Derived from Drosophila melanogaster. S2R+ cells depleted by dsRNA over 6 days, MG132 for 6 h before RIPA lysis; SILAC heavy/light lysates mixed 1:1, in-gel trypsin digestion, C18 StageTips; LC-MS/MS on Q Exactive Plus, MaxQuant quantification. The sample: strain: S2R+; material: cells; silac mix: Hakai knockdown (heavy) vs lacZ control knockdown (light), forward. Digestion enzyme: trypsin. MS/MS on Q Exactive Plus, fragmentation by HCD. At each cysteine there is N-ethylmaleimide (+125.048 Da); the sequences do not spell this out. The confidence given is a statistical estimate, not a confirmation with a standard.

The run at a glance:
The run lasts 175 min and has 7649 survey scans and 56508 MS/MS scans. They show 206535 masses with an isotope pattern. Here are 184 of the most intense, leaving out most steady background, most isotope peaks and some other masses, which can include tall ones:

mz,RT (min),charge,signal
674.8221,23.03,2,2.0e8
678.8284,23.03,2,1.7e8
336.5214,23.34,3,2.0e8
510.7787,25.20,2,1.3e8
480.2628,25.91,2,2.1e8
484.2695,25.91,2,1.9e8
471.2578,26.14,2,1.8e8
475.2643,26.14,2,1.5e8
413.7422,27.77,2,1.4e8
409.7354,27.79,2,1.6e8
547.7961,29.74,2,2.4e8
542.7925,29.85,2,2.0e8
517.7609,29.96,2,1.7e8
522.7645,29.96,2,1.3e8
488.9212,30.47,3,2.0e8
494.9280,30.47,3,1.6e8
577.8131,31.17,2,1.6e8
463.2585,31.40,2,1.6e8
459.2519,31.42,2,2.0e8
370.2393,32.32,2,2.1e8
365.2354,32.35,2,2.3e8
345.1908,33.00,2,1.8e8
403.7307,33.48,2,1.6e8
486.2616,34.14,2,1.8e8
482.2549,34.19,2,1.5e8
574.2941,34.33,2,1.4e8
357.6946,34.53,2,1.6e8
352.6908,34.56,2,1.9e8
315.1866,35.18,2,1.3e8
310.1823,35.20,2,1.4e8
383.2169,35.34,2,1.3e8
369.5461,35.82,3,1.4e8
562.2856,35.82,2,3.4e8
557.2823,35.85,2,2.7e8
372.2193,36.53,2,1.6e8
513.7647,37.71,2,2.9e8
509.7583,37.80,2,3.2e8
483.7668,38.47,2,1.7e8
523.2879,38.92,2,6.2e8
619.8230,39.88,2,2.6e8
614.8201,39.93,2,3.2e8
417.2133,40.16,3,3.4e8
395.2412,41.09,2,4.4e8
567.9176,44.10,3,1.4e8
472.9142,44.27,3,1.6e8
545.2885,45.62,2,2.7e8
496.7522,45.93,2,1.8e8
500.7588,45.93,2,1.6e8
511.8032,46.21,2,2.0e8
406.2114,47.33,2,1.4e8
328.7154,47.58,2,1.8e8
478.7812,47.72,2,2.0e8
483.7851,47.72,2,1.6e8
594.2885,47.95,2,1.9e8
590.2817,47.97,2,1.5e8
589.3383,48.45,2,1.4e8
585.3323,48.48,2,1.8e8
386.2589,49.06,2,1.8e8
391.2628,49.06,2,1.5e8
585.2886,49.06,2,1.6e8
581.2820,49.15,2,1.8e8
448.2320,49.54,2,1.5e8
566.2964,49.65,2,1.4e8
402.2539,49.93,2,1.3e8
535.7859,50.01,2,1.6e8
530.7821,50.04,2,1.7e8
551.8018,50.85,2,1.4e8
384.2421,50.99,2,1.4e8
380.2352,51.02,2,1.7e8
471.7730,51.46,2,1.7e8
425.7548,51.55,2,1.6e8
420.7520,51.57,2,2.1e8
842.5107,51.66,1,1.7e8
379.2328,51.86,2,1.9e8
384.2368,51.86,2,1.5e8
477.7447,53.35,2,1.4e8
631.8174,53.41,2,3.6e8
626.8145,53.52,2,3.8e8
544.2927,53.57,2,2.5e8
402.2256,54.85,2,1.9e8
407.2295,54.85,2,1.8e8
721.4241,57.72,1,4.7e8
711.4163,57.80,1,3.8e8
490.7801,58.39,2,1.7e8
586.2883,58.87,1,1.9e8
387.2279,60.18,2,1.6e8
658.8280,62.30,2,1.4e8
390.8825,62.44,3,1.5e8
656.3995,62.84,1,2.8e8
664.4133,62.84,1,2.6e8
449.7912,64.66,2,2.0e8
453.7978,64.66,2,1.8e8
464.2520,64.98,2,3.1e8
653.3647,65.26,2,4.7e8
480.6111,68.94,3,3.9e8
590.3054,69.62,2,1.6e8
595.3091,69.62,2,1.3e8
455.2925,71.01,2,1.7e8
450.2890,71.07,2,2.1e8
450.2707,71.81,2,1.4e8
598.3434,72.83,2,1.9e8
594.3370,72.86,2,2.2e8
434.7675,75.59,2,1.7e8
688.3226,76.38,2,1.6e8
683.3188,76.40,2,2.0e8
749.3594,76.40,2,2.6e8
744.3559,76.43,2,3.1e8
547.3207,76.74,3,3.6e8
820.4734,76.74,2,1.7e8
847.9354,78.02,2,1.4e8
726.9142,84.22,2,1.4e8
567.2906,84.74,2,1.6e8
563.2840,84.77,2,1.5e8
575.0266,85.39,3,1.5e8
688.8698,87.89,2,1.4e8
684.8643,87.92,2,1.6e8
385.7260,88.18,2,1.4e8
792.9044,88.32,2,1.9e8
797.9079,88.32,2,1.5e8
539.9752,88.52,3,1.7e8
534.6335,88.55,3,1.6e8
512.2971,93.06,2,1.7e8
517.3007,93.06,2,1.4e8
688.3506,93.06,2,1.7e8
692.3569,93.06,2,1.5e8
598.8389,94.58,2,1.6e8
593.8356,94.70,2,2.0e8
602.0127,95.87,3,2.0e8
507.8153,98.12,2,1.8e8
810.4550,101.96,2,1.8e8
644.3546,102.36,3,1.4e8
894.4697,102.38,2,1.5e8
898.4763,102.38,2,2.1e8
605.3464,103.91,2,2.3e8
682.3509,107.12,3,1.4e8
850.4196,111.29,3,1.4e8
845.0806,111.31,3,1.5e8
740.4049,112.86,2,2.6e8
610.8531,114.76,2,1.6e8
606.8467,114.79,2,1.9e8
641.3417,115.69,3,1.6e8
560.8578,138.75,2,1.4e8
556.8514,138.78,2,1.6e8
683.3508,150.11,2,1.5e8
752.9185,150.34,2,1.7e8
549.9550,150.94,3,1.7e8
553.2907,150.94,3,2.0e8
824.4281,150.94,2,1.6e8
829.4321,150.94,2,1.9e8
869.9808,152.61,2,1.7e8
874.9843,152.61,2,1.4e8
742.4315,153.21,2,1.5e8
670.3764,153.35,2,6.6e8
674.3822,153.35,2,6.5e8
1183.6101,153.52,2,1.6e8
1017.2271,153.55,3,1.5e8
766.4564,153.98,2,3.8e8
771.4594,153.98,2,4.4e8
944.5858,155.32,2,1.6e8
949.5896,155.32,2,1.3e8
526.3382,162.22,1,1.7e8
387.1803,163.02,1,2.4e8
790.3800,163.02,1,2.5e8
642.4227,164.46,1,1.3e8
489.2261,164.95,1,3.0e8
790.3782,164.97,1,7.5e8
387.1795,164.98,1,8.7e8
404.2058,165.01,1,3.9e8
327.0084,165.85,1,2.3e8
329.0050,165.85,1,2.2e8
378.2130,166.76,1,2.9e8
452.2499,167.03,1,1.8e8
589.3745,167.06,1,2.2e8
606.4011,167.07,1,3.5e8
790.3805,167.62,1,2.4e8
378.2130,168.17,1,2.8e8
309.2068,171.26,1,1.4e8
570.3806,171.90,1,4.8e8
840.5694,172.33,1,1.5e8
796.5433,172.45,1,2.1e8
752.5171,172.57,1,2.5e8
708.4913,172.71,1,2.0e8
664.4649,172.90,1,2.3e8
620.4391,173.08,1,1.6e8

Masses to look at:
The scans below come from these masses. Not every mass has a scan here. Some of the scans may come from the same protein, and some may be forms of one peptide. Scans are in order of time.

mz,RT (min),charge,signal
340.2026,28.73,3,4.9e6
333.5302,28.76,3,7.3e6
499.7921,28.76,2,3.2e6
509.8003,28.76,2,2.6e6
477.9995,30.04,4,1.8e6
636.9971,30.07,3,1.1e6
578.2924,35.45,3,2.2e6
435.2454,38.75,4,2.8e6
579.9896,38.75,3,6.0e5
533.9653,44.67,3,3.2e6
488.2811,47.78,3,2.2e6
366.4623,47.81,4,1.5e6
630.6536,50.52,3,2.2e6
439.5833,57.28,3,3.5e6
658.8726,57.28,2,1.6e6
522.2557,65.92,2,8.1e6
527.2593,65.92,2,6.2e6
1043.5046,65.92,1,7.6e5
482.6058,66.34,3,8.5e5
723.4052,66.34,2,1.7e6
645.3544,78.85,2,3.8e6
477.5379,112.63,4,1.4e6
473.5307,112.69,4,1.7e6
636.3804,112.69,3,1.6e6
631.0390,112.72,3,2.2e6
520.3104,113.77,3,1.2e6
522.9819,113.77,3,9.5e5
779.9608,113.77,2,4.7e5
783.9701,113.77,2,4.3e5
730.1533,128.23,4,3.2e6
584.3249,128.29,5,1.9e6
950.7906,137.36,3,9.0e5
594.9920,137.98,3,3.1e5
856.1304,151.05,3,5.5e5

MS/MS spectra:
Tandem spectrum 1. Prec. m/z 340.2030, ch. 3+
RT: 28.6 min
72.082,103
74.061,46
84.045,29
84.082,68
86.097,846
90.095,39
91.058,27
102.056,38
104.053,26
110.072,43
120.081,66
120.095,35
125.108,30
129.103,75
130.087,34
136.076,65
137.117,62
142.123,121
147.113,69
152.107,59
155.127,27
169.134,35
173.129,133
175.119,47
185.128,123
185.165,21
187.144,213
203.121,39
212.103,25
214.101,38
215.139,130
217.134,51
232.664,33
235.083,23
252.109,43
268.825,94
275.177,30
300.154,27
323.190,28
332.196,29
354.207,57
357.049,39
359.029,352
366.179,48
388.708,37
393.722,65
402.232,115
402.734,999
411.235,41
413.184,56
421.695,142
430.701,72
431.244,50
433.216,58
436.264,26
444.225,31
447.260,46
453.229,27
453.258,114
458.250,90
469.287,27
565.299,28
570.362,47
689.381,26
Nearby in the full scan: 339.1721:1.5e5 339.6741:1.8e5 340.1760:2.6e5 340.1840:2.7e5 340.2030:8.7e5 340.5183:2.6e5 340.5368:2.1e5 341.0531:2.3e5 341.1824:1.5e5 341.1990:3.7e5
Putative IDs:
1) LTPNELR[Label:13C(6)15N(4)]R[Label:13C(6)15N(4)] | strong, 95%
Peak labels:
74.061	Imm-T
84.045	Imm-E-H2O
86.097	Imm-L/I
102.056	Imm-E
185.128	y1
187.144	a2
212.103	internal-PN
215.139	b2
232.664	y3++
268.825	y6+++
354.207	y5++
402.734	y6++
453.258	y7++

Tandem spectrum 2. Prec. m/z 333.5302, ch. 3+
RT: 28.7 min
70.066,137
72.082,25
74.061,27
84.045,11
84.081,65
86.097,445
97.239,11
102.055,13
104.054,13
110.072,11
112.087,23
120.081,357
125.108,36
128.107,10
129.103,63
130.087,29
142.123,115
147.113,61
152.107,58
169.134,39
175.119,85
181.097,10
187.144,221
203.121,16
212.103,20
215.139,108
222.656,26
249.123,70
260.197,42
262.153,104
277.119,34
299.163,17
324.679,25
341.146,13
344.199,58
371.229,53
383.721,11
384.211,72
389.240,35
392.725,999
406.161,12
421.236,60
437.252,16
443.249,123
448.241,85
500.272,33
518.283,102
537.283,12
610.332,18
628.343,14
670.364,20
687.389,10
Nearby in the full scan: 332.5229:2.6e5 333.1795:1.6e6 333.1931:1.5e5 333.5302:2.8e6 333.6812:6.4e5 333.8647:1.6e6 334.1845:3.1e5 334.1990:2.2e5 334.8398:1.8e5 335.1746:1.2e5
Relative to scan 1, this peptide measures about 20.02 Da lighter. Shared peaks include scan 1's b2. Shifted by that mass, divided by the ion's charge: that scan's y3++ to 222.656, y5++ to 344.199, y6++ to 392.725, y6+++ to 262.153, y7++ to 443.249.
Putative IDs:
1) LTPNELRR | very strong, 99%
Peak labels:
70.066	Imm-P
74.061	Imm-T
84.045	Imm-E-H2O
86.097	Imm-L/I
102.055	Imm-E
112.087	Imm-R-NH3
175.119	y1
187.144	a2
212.103	internal-PN
215.139	b2
222.656	y3++
262.153	y6+++
341.146	internal-PNE
344.199	y5++
383.721	y6-H2O++
384.211	y6-NH3++
392.725	y6++
443.249	y7++
610.332	internal-PNELR
670.364	y5-NH3
687.389	y5

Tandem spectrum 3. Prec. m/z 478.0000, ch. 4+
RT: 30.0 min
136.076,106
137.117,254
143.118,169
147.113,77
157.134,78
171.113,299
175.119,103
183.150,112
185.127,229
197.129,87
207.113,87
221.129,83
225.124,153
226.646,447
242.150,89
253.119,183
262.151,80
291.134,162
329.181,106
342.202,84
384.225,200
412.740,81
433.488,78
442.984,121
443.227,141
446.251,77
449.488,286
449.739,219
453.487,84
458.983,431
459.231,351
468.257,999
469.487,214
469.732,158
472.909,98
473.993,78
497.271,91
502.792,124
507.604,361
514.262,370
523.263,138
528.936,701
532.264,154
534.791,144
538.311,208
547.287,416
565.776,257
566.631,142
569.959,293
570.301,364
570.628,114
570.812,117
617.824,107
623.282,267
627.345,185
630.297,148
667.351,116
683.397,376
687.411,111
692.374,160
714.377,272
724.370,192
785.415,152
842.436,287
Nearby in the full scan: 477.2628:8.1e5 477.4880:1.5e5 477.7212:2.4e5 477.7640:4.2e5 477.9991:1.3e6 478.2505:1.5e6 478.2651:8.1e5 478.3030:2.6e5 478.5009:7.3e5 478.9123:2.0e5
Putative IDs:
1) NPIHNGHALLM[Oxidation]QDTR[Label:13C(6)15N(4)]R[Label:13C(6)15N(4)] | very strong, 99%
Peak labels:
185.127	y1
226.646	y3++
449.488	y15++++
449.739	y15++++ isotope
469.732	y7-NH3++
502.792	y8-CH4SO++
528.936	y13+++
534.791	y8++
566.631	y14+++
667.351	y11++
692.374	y12-CH4SO++
724.370	y12++

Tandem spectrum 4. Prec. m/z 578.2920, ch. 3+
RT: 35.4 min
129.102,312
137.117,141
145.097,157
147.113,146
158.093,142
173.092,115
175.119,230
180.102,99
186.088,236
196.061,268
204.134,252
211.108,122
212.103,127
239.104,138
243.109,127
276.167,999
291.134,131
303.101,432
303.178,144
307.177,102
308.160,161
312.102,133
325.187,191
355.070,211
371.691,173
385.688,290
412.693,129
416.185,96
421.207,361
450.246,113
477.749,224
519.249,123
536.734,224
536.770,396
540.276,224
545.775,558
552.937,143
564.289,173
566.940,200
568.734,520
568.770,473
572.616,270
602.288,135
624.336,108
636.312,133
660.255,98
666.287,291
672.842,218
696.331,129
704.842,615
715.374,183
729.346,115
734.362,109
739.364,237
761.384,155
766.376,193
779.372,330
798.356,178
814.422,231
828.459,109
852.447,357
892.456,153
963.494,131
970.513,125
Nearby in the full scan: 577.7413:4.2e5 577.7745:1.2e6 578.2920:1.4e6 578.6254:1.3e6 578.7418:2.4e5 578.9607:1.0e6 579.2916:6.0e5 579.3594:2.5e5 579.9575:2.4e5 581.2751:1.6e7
Putative IDs:
1) NPIHNGHALLM[Oxidation]QDTR | very strong, 99%
Peak labels:
158.093	y1-NH3
175.119	y1
212.103	b2
276.167	y2
307.177	b3-H2O
308.160	b3-NH3
325.187	b3
385.688	b7++
412.693	b8-NH3++
421.207	b8++
477.749	b9++
519.249	y4
540.276	y14+++
572.616	precursor-NH3+++
602.288	y5-CH4SO
636.312	y11++
666.287	y5
672.842	y12-CH4SO++
696.331	y12-NH3++
704.842	y12++
715.374	y6-CH4SO
729.346	b13++
761.384	y13++
779.372	y6
828.459	y7-CH4SO
892.456	y7
963.494	y8

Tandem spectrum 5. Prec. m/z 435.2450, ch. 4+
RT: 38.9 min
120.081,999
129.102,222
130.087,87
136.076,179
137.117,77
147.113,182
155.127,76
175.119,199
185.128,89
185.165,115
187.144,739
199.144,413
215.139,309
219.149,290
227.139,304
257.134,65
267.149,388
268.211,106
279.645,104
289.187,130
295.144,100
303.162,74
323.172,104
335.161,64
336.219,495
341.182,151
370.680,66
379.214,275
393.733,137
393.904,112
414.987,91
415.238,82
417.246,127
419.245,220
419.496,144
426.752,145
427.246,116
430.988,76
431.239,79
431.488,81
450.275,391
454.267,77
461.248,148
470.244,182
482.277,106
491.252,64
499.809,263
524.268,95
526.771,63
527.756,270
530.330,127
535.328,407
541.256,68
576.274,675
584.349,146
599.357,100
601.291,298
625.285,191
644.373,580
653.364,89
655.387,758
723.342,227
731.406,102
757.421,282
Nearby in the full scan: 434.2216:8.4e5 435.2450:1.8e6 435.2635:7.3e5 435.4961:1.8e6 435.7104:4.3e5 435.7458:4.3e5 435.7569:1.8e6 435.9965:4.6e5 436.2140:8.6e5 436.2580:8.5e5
Putative IDs:
1) M[Oxidation]KQHQAVLDAGVLRR | very strong, 99%
Peak labels:
175.119	y1
335.161	b5++
336.219	y6++
370.680	b6++
393.733	y7++
419.245	precursor-CH4SO++++
419.496	precursor-CH4SO++++ isotope
430.988	precursor-NH3++++
431.239	precursor-NH3++++ isotope
431.488	precursor-NH3++++ 2nd isotope
450.275	y8++
499.809	y9++
535.328	y10++
541.256	b4
599.357	y11++

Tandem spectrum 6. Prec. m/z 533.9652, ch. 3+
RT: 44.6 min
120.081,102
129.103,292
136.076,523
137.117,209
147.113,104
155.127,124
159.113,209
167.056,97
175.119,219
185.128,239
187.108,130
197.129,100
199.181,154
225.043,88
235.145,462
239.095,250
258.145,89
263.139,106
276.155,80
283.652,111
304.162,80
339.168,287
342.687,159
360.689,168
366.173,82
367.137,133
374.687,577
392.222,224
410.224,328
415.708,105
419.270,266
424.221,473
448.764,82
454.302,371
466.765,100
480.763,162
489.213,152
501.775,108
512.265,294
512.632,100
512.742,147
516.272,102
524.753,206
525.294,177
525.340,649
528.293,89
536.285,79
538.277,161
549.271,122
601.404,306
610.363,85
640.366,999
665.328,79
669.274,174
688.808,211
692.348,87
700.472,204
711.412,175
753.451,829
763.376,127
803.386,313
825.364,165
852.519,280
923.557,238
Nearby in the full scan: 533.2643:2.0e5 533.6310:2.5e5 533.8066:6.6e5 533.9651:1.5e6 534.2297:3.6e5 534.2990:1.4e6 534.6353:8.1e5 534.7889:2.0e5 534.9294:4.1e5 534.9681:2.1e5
Putative IDs:
1) M[Oxidation]K[Label:13C(6)15N(2)]QHQAVLDAGVLR[Label:13C(6)15N(4)] | very strong, 98%
Peak labels:
185.128	y1
339.168	b5++
366.173	b6-NH3++
374.687	b6++
415.708	b7-NH3++
424.221	b7++
454.302	y4
480.763	b8++
512.632	precursor-CH4SO+++
525.340	y5
528.293	precursor-NH3+++
538.277	b9++
549.271	b4
640.366	y6
753.451	y7
852.519	y8
923.557	y9

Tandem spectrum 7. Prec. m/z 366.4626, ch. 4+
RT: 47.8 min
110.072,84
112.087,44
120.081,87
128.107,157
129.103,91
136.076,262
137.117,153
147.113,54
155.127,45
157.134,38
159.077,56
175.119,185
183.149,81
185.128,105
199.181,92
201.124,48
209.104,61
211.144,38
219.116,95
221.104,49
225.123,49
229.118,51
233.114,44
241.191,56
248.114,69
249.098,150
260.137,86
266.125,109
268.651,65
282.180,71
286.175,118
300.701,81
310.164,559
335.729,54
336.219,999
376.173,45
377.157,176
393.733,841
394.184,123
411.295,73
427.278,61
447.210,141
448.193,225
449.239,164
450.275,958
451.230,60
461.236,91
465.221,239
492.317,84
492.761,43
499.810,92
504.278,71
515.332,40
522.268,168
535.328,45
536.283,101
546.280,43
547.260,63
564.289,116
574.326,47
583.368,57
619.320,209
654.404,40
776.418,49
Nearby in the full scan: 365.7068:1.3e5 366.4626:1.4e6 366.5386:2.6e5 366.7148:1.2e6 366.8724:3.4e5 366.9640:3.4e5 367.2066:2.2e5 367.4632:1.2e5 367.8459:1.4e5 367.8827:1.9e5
Relative to scan 5, the neutral mass is about 275.13 Da lighter. The peaks in common include scan 5's y1, y6++, y7++, y8++, y9++ and y10++. Shifted by that mass, divided by the ion's charge: scan 5's b4 to 266.125 (b2 here), b6++ to 233.114 (b4++ here).
Putative IDs:
1) QHQAVLDAGVLRR | very strong, 99%
Peak labels:
110.072	Imm-H
112.087	Imm-R-NH3
175.119	y1
201.124	internal-LD-CO
229.118	internal-LD
233.114	b4++
248.114	b2-H2O
249.098	b2-NH3
266.125	b2
300.701	y5++
336.219	y6++
376.173	b3-H2O
377.157	b3-NH3
393.733	y7++
394.184	b3
427.278	y3-NH3
447.210	b4-H2O
448.193	b4-NH3
450.275	y8++
465.221	b4
499.810	y9++
535.328	y10++
546.280	b5-H2O
547.260	b5-NH3
564.289	b5
583.368	y5-NH3
654.404	y6-NH3

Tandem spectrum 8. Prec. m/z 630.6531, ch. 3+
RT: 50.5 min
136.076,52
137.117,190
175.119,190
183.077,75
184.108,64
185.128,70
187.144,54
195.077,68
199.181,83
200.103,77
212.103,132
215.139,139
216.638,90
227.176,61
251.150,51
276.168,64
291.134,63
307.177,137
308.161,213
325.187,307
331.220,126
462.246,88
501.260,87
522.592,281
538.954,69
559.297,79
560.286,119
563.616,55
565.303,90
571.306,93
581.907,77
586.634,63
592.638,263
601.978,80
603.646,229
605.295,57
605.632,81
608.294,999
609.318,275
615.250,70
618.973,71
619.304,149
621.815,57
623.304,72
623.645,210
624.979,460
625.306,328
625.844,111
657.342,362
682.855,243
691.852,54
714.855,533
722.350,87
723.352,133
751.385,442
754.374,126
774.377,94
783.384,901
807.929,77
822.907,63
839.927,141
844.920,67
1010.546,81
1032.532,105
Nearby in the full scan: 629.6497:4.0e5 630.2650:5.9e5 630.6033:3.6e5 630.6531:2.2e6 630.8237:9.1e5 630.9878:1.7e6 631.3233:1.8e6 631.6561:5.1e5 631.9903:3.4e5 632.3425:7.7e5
Relative to scan 3, this peptide measures about 19.03 Da lighter. Shifted by that mass, divided by the ion's charge: that scan's y12++ to 714.855, y13+++ to 522.592, y14+++ to 560.286.
Putative IDs:
1) NPIHN[Deamidated]GHALLM[Oxidation]QDTRR | very strong, 98%
Peak labels:
175.119	y1
184.108	a2
185.128	internal-AL
195.077	b2-NH3
199.181	internal-LL-CO
212.103	b2
216.638	y3++
227.176	internal-LL
251.150	internal-IH
307.177	b3-H2O
308.161	b3-NH3
325.187	b3
331.220	y2
462.246	b4
522.592	y13+++
560.286	y14+++
592.638	y15+++
609.318	precursor-CH4SO+++
624.979	precursor-NH3+++
657.342	y11++
682.855	y12-CH4SO++
714.855	y12++
751.385	y13-CH4SO++
774.377	y13-H2O++
783.384	y13++
807.929	y14-CH4SO++
839.927	y14++

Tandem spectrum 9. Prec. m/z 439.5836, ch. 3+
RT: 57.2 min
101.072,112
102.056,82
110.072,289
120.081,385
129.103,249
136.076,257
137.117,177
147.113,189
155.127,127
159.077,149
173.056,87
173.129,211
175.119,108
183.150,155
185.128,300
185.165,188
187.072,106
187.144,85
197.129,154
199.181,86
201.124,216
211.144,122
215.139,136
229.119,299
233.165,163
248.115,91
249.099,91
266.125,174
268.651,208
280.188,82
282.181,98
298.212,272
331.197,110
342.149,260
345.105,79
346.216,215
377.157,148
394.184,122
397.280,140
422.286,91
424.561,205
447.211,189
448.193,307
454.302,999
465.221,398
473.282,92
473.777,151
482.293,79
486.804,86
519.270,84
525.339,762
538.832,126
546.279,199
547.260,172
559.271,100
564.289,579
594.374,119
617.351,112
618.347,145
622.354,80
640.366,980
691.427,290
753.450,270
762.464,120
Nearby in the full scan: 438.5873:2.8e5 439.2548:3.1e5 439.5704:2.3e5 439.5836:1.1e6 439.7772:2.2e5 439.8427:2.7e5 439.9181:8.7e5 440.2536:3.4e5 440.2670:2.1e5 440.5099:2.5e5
Relative to scan 7, this peptide measures about 146.09 Da lighter. Shared peaks include scan 7's b2, b3, b4 and b5.
Putative IDs:
1) QHQAVLDAGVLR[Label:13C(6)15N(4)] | very strong, 99%
Peak labels:
101.072	a1
110.072	Imm-H
159.077	internal-DA-CO
185.128	y1
187.072	internal-DA
201.124	internal-LD-CO
229.119	internal-LD
248.115	b2-H2O
249.099	b2-NH3
266.125	b2
298.212	y2
377.157	b3-NH3
394.184	b3
397.280	y3
447.211	b4-H2O
448.193	b4-NH3
454.302	y4
465.221	b4
525.339	y5
546.279	b5-H2O
547.260	b5-NH3
564.289	b5
622.354	y6-H2O
640.366	y6
753.450	y7

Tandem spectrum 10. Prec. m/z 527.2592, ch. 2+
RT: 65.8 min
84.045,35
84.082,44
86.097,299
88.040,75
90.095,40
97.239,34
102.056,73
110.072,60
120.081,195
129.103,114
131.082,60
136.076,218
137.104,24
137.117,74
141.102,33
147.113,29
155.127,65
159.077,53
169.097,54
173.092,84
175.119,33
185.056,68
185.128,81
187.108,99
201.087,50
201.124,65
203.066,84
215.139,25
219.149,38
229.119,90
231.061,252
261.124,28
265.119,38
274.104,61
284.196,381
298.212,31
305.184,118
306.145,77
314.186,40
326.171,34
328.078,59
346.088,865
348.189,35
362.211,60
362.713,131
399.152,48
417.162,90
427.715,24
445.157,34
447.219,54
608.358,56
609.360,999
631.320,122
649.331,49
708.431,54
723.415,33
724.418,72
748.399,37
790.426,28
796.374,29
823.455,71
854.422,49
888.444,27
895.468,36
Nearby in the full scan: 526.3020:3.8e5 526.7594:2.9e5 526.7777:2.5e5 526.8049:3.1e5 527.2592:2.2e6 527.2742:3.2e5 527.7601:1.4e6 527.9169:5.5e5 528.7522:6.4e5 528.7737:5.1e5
Putative IDs:
1) DDDVPLDVR[Label:13C(6)15N(4)] | very strong, 98%
Peak labels:
86.097	Imm-L/I
88.040	a1
185.128	y1
201.124	internal-LD-CO
203.066	a2
229.119	internal-LD
231.061	b2
284.196	y2
305.184	y5++
326.171	internal-PLD
328.078	b3-H2O
346.088	b3
417.162	a4
445.157	b4
609.360	y5
708.431	y6
823.455	y7

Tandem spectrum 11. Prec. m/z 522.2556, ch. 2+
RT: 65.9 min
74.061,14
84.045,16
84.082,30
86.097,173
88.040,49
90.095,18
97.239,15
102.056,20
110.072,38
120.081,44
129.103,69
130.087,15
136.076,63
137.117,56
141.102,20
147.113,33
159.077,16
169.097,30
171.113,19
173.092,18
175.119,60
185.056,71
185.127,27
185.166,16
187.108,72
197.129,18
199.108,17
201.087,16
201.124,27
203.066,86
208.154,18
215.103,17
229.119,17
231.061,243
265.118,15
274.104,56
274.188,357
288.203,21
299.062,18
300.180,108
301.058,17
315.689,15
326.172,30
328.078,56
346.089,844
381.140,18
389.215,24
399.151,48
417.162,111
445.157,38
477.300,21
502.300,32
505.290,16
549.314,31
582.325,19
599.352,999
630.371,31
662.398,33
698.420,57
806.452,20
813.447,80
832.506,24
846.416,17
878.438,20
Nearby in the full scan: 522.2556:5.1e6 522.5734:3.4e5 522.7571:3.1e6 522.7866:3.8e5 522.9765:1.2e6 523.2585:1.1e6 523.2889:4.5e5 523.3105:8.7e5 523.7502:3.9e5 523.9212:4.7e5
Against scan 10, this peptide measures about 10.01 Da lighter. The peaks in common include scan 10's b2, b3 and b4. Shifted by that mass, divided by the ion's charge: scan 10's y1 to 175.119, y2 to 274.188, y5 to 599.352, y5++ to 300.180, y6 to 698.420.
Putative IDs:
1) DDDVPLDVR | very strong, 99%
Peak labels:
86.097	Imm-L/I
88.040	a1
175.119	y1
187.108	internal-DV-CO
197.129	internal-VP
201.124	internal-LD-CO
203.066	a2
215.103	internal-DV
229.119	internal-LD
231.061	b2
274.188	y2
300.180	y5++
326.172	internal-PLD
328.078	b3-H2O
346.089	b3
389.215	y3
417.162	a4
445.157	b4
502.300	y4
582.325	y5-NH3
599.352	y5
698.420	y6
813.447	y7

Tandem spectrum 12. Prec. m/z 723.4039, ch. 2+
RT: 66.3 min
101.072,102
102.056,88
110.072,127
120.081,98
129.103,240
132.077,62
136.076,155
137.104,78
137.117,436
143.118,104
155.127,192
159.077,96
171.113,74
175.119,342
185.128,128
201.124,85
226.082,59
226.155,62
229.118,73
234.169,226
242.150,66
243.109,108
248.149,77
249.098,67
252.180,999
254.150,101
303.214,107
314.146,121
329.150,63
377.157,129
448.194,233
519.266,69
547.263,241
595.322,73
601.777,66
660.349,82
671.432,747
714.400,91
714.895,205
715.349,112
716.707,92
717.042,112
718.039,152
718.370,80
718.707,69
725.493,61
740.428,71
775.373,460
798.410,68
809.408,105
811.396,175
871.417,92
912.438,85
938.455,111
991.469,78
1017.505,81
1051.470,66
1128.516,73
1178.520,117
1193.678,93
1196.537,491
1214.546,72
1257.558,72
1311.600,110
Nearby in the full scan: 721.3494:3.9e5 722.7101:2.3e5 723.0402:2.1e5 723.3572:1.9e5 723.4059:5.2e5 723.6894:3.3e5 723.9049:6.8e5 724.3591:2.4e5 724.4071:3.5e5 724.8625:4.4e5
Relative to scan 7, this peptide measures about 17.03 Da lighter. Recurring here: that scan's y1. Shifted by that mass: that scan's b2 to 249.098, b3 to 377.157, b4 to 448.194, b5 to 547.263.
Putative IDs:
1) [Gln->pyro-Glu]-QHQAVLDAGVLRR | very strong, 99%
Peak labels:
101.072	Imm-Q
110.072	Imm-H
175.119	y1
249.098	b2
377.157	b3
448.194	b4
519.266	a5
547.263	b5
660.349	b6
671.432	y6
714.400	precursor-H2O++
714.895	precursor-NH3++
775.373	b7

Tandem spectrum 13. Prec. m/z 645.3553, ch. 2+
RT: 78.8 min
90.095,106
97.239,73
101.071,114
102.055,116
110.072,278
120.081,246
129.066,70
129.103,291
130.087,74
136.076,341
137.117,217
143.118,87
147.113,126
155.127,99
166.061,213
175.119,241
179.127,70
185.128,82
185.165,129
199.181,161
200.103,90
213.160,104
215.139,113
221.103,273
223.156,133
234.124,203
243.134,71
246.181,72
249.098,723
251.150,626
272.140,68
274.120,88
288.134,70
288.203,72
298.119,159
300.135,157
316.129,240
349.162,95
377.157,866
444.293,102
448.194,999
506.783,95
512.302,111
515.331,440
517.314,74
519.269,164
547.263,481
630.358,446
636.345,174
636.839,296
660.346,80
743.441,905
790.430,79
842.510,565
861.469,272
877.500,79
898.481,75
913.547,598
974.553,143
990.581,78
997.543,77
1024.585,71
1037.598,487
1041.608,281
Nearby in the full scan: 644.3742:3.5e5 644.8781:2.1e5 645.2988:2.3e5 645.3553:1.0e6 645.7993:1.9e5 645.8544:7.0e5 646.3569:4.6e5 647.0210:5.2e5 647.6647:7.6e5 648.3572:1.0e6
Relative to scan 12, the neutral mass is about 156.10 Da lighter. The peaks in common include scan 12's b2, b3, b4, b5, b6 and y1. Shifted by that mass: scan 12's y6 to 515.331 (y5 here).
Putative IDs:
1) [Gln->pyro-Glu]-QHQAVLDAGVLR | very strong, 99%
Peak labels:
101.071	Imm-Q
110.072	Imm-H
129.066	internal-AG
175.119	y1
185.165	internal-VL-CO
200.103	internal-QA
213.160	internal-VL
221.103	a2
249.098	b2
288.203	y2
349.162	a3
377.157	b3
444.293	y4
448.194	b4
512.302	y10-H2O++
515.331	y5
519.269	a5
547.263	b5
630.358	y6
636.345	precursor-H2O++
636.839	precursor-NH3++
660.346	b6
743.441	y7
842.510	y8
913.547	y9
1024.585	y10-NH3
1041.608	y10

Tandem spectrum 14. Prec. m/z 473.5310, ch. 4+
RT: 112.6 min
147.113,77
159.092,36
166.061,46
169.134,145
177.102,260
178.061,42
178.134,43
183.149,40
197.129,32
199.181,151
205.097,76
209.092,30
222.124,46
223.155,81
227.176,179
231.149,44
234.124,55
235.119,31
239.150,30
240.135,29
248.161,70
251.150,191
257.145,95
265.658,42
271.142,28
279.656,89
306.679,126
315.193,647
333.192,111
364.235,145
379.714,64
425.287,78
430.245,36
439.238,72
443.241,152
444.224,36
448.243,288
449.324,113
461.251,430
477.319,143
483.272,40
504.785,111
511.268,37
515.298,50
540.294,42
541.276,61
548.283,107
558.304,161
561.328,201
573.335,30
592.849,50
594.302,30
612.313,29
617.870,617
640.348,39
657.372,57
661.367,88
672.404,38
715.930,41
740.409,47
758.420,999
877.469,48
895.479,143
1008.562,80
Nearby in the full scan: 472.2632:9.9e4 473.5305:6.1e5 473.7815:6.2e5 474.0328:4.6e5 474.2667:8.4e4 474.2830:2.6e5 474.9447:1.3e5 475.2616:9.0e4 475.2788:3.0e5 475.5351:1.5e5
Putative IDs:
1) GFKQPVLLLHPLGGWTK | very strong, 99%
Peak labels:
147.113	y1
159.092	Imm-W
169.134	internal-PV-CO
177.102	a2
197.129	internal-PV
199.181	internal-LL-CO
205.097	b2
222.124	b4-H2O++
223.155	internal-LH-CO
227.176	internal-LL
235.119	internal-HP
248.161	y2
251.150	internal-LH
271.142	b5-NH3++
279.656	b5++
333.192	b3
364.235	internal-LLH
379.714	y7++
439.238	y8-H2O++
443.241	b4-H2O
444.224	b4-NH3
448.243	y8++
461.251	b4
477.319	internal-LLLH
504.785	y9++
511.268	internal-PLGGW
540.294	b5-H2O
541.276	b5-NH3
548.283	y5
558.304	b5
561.328	y10++
612.313	internal-PLGGWT
617.870	y11++
640.348	b6-NH3
657.372	b6
661.367	y6
715.930	y13++
740.409	y7-H2O
758.420	y7
877.469	y8-H2O
895.479	y8
1008.562	y9

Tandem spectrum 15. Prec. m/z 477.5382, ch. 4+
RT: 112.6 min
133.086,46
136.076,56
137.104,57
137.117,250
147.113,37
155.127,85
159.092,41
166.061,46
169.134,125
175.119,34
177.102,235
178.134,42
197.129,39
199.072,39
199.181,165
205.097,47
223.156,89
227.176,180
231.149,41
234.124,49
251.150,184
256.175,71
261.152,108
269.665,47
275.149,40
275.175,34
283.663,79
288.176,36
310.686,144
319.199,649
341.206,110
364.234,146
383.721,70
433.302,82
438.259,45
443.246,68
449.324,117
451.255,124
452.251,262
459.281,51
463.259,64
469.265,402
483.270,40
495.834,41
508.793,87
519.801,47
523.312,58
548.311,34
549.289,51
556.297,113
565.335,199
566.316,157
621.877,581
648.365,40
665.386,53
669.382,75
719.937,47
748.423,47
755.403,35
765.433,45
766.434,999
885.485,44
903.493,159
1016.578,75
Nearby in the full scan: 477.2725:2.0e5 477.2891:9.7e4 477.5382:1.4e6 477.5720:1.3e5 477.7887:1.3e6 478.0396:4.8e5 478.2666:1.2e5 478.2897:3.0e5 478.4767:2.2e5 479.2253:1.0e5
Putative IDs:
1) GFK[Label:13C(6)15N(2)]QPVLLLHPLGGWTK[Label:13C(6)15N(2)] | very strong, 99%
Peak labels:
137.117	y1-H2O
155.127	y1
159.092	Imm-W
169.134	internal-PV-CO
177.102	a2
197.129	internal-PV
199.181	internal-LL-CO
205.097	b2
223.156	internal-LH-CO
227.176	internal-LL
251.150	internal-LH
256.175	y2
275.149	b5-NH3++
283.663	b5++
341.206	b3
364.234	internal-LLH
383.721	y7++
443.246	y8-H2O++
451.255	b4-H2O
452.251	y8++
469.265	b4
508.793	y9++
548.311	b5-H2O
549.289	b5-NH3
556.297	y5
565.335	y10++
566.316	b5
621.877	y11++
648.365	b6-NH3
665.386	b6
669.382	y6
719.937	y13++
748.423	y7-H2O
766.434	y7
885.485	y8-H2O
903.493	y8
1016.578	y9

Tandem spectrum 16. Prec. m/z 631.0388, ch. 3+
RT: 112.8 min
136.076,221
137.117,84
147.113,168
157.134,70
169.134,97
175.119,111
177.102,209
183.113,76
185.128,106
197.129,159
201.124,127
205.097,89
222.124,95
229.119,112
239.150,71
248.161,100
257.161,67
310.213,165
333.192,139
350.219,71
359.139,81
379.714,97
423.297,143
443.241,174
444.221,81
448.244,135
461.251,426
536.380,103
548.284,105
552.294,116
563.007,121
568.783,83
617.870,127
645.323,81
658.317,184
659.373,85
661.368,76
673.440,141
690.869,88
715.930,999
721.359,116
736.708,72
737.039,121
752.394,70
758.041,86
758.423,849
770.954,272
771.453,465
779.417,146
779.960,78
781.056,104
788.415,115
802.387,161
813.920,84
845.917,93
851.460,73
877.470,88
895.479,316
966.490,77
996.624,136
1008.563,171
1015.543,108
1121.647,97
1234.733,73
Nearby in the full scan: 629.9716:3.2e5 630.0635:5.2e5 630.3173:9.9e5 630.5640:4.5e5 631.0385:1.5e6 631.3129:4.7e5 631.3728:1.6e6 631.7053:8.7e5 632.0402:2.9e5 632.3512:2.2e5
The same neutral mass as scan 14, in a different charge state and at about the same time. Recurring here: scan 14's y6, y7, y7++, y8, y8++, y9, y11++ and y13++.
Putative IDs:
1) GFKQPVLLLHPLGGWTK | very strong, 99%
Peak labels:
147.113	y1
169.134	internal-PV-CO
177.102	a2
197.129	internal-PV
205.097	b2
222.124	b4-H2O++
248.161	y2
257.161	internal-KQ
310.213	internal-PVL
333.192	b3
379.714	y7++
423.297	internal-PVLL
443.241	b4-H2O
444.221	b4-NH3
448.244	y8++
461.251	b4
536.380	internal-PVLLL
548.284	y5
563.007	y15+++
617.870	y11++
661.368	y6
673.440	internal-PVLLLH
715.930	y13++
758.423	y7
770.954	y14-H2O++
771.453	y14-NH3++
779.960	y14++
877.470	y8-H2O
895.479	y8
996.624	b9
1008.563	y9
1121.647	y10
1234.733	y11

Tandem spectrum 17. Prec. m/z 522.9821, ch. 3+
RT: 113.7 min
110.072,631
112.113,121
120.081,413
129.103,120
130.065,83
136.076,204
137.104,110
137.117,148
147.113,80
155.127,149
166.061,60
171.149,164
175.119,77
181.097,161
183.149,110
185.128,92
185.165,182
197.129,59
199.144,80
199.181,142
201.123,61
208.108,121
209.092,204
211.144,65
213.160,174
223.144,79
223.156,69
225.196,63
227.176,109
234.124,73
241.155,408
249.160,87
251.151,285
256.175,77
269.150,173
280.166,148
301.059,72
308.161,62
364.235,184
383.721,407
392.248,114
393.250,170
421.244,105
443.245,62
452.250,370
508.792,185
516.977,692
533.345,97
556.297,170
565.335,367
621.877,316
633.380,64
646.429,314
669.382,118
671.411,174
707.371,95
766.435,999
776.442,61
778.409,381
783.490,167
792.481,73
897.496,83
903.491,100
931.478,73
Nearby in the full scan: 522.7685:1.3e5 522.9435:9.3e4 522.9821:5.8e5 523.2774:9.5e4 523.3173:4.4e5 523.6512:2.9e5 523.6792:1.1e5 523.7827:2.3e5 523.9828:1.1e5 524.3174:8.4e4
Relative to scan 15, this peptide measures about 340.20 Da lighter. The peaks in common include scan 15's y6, y7, y7++, y8, y8++, y9++, y10++ and y11++.
Putative IDs:
1) QPVLLLHPLGGWTK[Label:13C(6)15N(2)] | very strong, 99%
Peak labels:
110.072	Imm-H
137.117	y1-H2O
155.127	y1
183.149	internal-PL-CO
185.165	internal-VL-CO
197.129	internal-PV
199.181	internal-LL-CO
208.108	b2-H2O
209.092	b2-NH3
211.144	internal-PL
213.160	internal-VL
223.156	internal-LH-CO
227.176	internal-LL
251.151	internal-LH
256.175	y2
308.161	b3-NH3
364.235	internal-LLH
383.721	y7++
392.248	b7-H2O++
421.244	b4-NH3
443.245	y8-H2O++
452.250	y8++
508.792	y9++
516.977	precursor-H2O+++
533.345	b5-H2O
556.297	y5
565.335	y10++
621.877	y11++
646.429	b6-H2O
669.382	y6
671.411	y12++
766.435	y7
783.490	b7-H2O
903.491	y8

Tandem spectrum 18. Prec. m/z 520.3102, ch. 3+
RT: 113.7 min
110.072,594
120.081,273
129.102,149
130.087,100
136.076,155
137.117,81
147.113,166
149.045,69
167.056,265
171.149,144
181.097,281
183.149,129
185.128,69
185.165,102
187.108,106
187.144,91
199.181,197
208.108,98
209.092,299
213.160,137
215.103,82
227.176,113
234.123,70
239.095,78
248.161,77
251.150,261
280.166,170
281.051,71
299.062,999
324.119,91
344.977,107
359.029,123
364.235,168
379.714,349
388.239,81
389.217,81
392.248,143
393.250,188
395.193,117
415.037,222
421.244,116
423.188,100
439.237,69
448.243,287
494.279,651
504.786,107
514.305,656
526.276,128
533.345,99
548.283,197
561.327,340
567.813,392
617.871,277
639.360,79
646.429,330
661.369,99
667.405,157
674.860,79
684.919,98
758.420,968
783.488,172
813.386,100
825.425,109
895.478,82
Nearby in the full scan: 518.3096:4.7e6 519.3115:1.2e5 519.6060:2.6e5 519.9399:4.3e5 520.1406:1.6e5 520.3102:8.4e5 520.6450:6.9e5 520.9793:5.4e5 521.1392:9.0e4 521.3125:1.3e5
Against scan 17, the neutral mass is about 8.02 Da lighter. Shifted by that mass: scan 17's y1 to 147.113, y2 to 248.161, y5 to 548.283, y6 to 661.369, y7 to 758.420.
Putative IDs:
1) QPVLLLHPLGGWTK | very strong, 99%
Peak labels:
110.072	Imm-H
129.102	y1-H2O
130.087	y1-NH3
147.113	y1
185.165	internal-VL-CO
199.181	internal-LL-CO
208.108	b2-H2O
209.092	b2-NH3
213.160	internal-VL
227.176	internal-LL
248.161	y2
251.150	internal-LH
364.235	internal-LLH
379.714	y7++
392.248	b7-H2O++
421.244	b4-NH3
439.237	y8-H2O++
448.243	y8++
504.786	y9++
514.305	precursor-H2O+++
533.345	b5-H2O
548.283	y5
561.327	y10++
617.871	y11++
646.429	b6-H2O
661.369	y6
667.405	y12++
758.420	y7
783.488	b7-H2O
895.478	y8

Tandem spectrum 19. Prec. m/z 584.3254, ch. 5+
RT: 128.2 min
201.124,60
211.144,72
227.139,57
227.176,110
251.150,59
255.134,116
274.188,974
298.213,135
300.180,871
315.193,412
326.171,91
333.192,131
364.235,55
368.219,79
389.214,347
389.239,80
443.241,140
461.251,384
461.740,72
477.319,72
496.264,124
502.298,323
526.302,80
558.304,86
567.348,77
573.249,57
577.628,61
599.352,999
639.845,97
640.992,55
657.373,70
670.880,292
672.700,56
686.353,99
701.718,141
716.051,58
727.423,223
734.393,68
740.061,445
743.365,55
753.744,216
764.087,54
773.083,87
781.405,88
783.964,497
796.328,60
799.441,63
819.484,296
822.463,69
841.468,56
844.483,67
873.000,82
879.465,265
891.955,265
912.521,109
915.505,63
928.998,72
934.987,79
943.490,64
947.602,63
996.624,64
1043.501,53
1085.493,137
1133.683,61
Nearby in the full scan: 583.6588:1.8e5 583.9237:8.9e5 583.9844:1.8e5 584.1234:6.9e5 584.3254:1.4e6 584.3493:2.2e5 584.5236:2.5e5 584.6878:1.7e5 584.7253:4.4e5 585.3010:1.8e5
Putative IDs:
1) GFKQPVLLLHPLGGWTKDDDVPLDVR as its M+2 isotope | very strong, 99%
Peak labels:
211.144	internal-PL
227.176	internal-LL
251.150	internal-LH
274.188	y2
300.180	y5++
326.171	internal-PLD
333.192	b3
364.235	internal-LLH
389.214	y3
443.241	b4-H2O
461.251	b4
477.319	internal-LLLH
502.298	y4
558.304	b5
567.348	b10++
599.352	y5
657.373	b6
701.718	b19+++
716.051	y19+++
740.061	b20+++
753.744	y20+++
773.083	b21+++
873.000	b16++
891.955	y16++
996.624	b9
1043.501	y9
1133.683	b10

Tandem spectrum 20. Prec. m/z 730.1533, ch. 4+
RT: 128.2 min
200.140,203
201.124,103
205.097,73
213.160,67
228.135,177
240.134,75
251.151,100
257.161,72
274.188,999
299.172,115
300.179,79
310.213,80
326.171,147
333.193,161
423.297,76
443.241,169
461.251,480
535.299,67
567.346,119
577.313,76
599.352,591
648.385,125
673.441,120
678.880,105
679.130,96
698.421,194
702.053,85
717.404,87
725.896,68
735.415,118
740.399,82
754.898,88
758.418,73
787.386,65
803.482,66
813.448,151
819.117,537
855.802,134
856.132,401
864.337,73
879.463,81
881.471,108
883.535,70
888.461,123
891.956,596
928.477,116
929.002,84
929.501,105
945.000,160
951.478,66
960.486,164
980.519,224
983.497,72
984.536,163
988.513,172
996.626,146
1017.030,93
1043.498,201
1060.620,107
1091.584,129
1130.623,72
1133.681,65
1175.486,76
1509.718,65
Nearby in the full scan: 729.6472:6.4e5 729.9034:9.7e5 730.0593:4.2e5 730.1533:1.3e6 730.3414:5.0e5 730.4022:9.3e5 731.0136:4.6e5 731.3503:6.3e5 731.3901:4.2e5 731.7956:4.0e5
Putative IDs:
1) GFKQPVLLLHPLGGWTKDDDVPLDVR as its M+2 isotope | strong, 90%
Peak labels:
205.097	b2
213.160	internal-VL
228.135	internal-LGG
251.151	internal-LH
257.161	y2-NH3
274.188	y2
300.179	y5++
310.213	internal-PVL
326.171	internal-PLD
333.193	b3
423.297	internal-PVLL
443.241	b4-H2O
461.251	b4
567.346	b10++
599.352	y5
673.441	internal-PVLLLH
698.421	y6
813.448	y7
819.117	y22+++
881.471	b24+++
883.535	b8
891.956	y16++
928.477	y8
951.478	y17-H2O++
960.486	y17++
996.626	b9
1017.030	y18++
1043.498	y9
1133.681	b10

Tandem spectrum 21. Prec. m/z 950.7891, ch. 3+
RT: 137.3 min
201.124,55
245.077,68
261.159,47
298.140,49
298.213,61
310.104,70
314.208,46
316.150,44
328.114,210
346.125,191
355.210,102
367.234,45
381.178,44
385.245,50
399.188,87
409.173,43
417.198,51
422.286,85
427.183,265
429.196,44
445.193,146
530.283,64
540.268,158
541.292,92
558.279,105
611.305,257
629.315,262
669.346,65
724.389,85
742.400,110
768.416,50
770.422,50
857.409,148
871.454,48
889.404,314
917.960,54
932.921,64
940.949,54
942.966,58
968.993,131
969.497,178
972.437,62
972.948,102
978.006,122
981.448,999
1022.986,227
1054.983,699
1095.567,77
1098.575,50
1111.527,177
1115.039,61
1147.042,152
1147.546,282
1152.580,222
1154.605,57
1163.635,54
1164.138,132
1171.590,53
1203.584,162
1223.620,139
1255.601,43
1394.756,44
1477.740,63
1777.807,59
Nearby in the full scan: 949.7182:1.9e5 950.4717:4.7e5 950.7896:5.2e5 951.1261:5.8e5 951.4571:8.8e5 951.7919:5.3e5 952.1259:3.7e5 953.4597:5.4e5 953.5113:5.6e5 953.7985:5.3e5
Putative IDs:
1) EDTVLAIFPSPM[Oxidation]M[Oxidation]YAGPTEVQWHAK | very strong, 99%
Peak labels:
201.124	y2-NH3
245.077	b2
261.159	internal-IF
298.140	internal-DTV-H2O
298.213	internal-LAI
314.208	internal-TVL
316.150	internal-DTV
328.114	b3-H2O
346.125	b3
355.210	y3
385.245	internal-TVLA
417.198	a4
427.183	b4-H2O
445.193	b4
530.283	a5
540.268	b5-H2O
541.292	y4
558.279	b5
611.305	b6-H2O
629.315	b6
669.346	y5
724.389	b7-H2O
742.400	b7
768.416	y6
857.409	y15-CH4SO++
871.454	b8-H2O
889.404	y15++
932.921	y16++
972.437	y17-H2O++
981.448	y17++
1022.986	y18-CH4SO++
1054.983	y18++
1095.567	y9
1111.527	y19++
1115.039	y20-CH4SO++
1147.042	y20++
1147.546	y20++ isotope
1152.580	y10
1171.590	y21-CH4SO++
1203.584	y21++
1223.620	y11
1777.807	y15

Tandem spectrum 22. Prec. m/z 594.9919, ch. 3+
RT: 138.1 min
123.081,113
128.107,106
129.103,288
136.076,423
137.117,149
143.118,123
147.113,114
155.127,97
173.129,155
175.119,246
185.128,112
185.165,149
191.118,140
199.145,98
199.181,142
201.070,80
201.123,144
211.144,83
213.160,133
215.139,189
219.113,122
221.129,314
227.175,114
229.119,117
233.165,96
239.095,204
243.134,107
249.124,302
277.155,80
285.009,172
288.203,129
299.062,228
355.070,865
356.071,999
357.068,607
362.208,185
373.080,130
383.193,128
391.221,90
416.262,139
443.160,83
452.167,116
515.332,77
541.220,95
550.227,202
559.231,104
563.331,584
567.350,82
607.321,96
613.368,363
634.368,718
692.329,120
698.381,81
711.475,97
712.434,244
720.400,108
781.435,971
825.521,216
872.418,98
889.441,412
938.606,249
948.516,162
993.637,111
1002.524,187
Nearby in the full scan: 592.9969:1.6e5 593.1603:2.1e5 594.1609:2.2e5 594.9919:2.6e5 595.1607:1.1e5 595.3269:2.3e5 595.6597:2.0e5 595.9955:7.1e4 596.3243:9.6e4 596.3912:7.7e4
Putative IDs:
1) FKELNADAIFAFQLR | very strong, 99%
Peak labels:
175.119	y1
288.203	y2
391.221	y6++
416.262	y3
563.331	y4
634.368	y5
781.435	y6
872.418	b8-NH3
889.441	b8
1002.524	b9

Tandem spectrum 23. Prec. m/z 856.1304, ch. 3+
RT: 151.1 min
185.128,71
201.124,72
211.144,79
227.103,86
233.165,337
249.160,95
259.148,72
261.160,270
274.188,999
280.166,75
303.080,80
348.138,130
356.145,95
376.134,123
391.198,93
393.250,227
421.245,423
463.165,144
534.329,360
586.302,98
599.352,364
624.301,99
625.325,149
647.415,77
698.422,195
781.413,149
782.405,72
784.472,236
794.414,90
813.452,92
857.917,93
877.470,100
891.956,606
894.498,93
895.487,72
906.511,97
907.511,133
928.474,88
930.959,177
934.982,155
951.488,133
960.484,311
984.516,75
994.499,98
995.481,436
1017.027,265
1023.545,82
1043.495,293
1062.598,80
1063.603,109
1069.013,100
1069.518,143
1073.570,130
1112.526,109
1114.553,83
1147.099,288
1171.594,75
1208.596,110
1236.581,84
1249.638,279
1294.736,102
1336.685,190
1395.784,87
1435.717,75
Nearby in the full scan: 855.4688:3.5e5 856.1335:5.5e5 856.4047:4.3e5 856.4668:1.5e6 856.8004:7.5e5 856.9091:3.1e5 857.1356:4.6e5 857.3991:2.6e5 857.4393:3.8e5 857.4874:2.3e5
Compared with scan 11, this peptide measures about 1522.87 Da heavier. Recurring here: that scan's y2, y5, y6 and y7.
Putative IDs:
1) [Gln->pyro-Glu]-QPVLLLHPLGGWTKDDDVPLDVR | very strong, 99%
Peak labels:
211.144	internal-PL
274.188	y2
280.166	a3
393.250	a4
421.245	b4
534.329	b5
586.302	y10++
599.352	y5
647.415	b6
698.422	y6
784.472	b7
813.452	y7
877.470	b16++
891.956	y16++
928.474	y8
934.982	b17++
951.488	y17-H2O++
960.484	y17++
984.516	b18++
1017.027	y18++
1043.495	y9
1073.570	y19++
1147.099	b21++
1171.594	y10
1294.736	b12
1395.784	b13

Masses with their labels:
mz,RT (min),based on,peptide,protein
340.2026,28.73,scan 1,LTPNELR[Label:13C(6)15N(4)]R[Label:13C(6)15N(4)],Papss
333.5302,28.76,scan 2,LTPNELRR,Papss
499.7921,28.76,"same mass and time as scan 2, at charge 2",LTPNELRR,Papss
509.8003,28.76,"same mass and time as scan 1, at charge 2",LTPNELR[Label:13C(6)15N(4)]R[Label:13C(6)15N(4)],Papss
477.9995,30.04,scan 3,NPIHNGHALLM[Oxidation]QDTR[Label:13C(6)15N(4)]R[Label:13C(6)15N(4)],Papss
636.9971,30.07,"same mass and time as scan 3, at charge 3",NPIHNGHALLM[Oxidation]QDTR[Label:13C(6)15N(4)]R[Label:13C(6)15N(4)],Papss
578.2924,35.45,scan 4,NPIHNGHALLM[Oxidation]QDTR,Papss
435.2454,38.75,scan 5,M[Oxidation]KQHQAVLDAGVLRR,Papss
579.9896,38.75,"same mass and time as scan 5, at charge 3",M[Oxidation]KQHQAVLDAGVLRR,Papss
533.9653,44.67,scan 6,M[Oxidation]K[Label:13C(6)15N(2)]QHQAVLDAGVLR[Label:13C(6)15N(4)],Papss
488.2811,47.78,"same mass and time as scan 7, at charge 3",QHQAVLDAGVLRR,Papss
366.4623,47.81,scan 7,QHQAVLDAGVLRR,Papss
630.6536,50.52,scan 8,NPIHN[Deamidated]GHALLM[Oxidation]QDTRR,Papss
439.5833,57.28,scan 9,QHQAVLDAGVLR[Label:13C(6)15N(4)],Papss
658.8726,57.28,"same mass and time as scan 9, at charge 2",QHQAVLDAGVLR[Label:13C(6)15N(4)],Papss
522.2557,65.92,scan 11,DDDVPLDVR,Papss
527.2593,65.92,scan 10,DDDVPLDVR[Label:13C(6)15N(4)],Papss
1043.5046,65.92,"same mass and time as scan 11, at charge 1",DDDVPLDVR,Papss
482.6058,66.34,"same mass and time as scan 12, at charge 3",[Gln->pyro-Glu]-QHQAVLDAGVLRR,Papss
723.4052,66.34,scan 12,[Gln->pyro-Glu]-QHQAVLDAGVLRR,Papss
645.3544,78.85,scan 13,[Gln->pyro-Glu]-QHQAVLDAGVLR,Papss
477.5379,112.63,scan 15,GFK[Label:13C(6)15N(2)]QPVLLLHPLGGWTK[Label:13C(6)15N(2)],Papss
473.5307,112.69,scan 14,GFKQPVLLLHPLGGWTK,Papss
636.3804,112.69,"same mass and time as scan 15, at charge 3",GFK[Label:13C(6)15N(2)]QPVLLLHPLGGWTK[Label:13C(6)15N(2)],Papss
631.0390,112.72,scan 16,GFKQPVLLLHPLGGWTK,Papss
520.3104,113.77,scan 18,QPVLLLHPLGGWTK,Papss
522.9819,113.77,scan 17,QPVLLLHPLGGWTK[Label:13C(6)15N(2)],Papss
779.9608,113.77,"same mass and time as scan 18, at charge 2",QPVLLLHPLGGWTK,Papss
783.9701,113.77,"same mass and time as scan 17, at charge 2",QPVLLLHPLGGWTK[Label:13C(6)15N(2)],Papss
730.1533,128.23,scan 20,GFKQPVLLLHPLGGWTKDDDVPLDVR as its M+2 isotope,Papss
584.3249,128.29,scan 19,GFKQPVLLLHPLGGWTKDDDVPLDVR as its M+2 isotope,Papss
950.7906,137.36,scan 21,EDTVLAIFPSPM[Oxidation]M[Oxidation]YAGPTEVQWHAK,Papss
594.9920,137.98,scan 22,FKELNADAIFAFQLR,Papss
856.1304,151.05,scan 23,[Gln->pyro-Glu]-QPVLLLHPLGGWTKDDDVPLDVR,Papss

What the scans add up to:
- Scans 1, 2, 3, 4, 5, 6, 7, 8, 9, 10, 11, 12, 13, 14, 15, 16, 17, 18, 19, 20, 21, 22 and 23: 14 peptides of LD25351p (Papss, Q961A8). These scans cover residues 399-406, 408-438 and 444-509 of its 629 residues.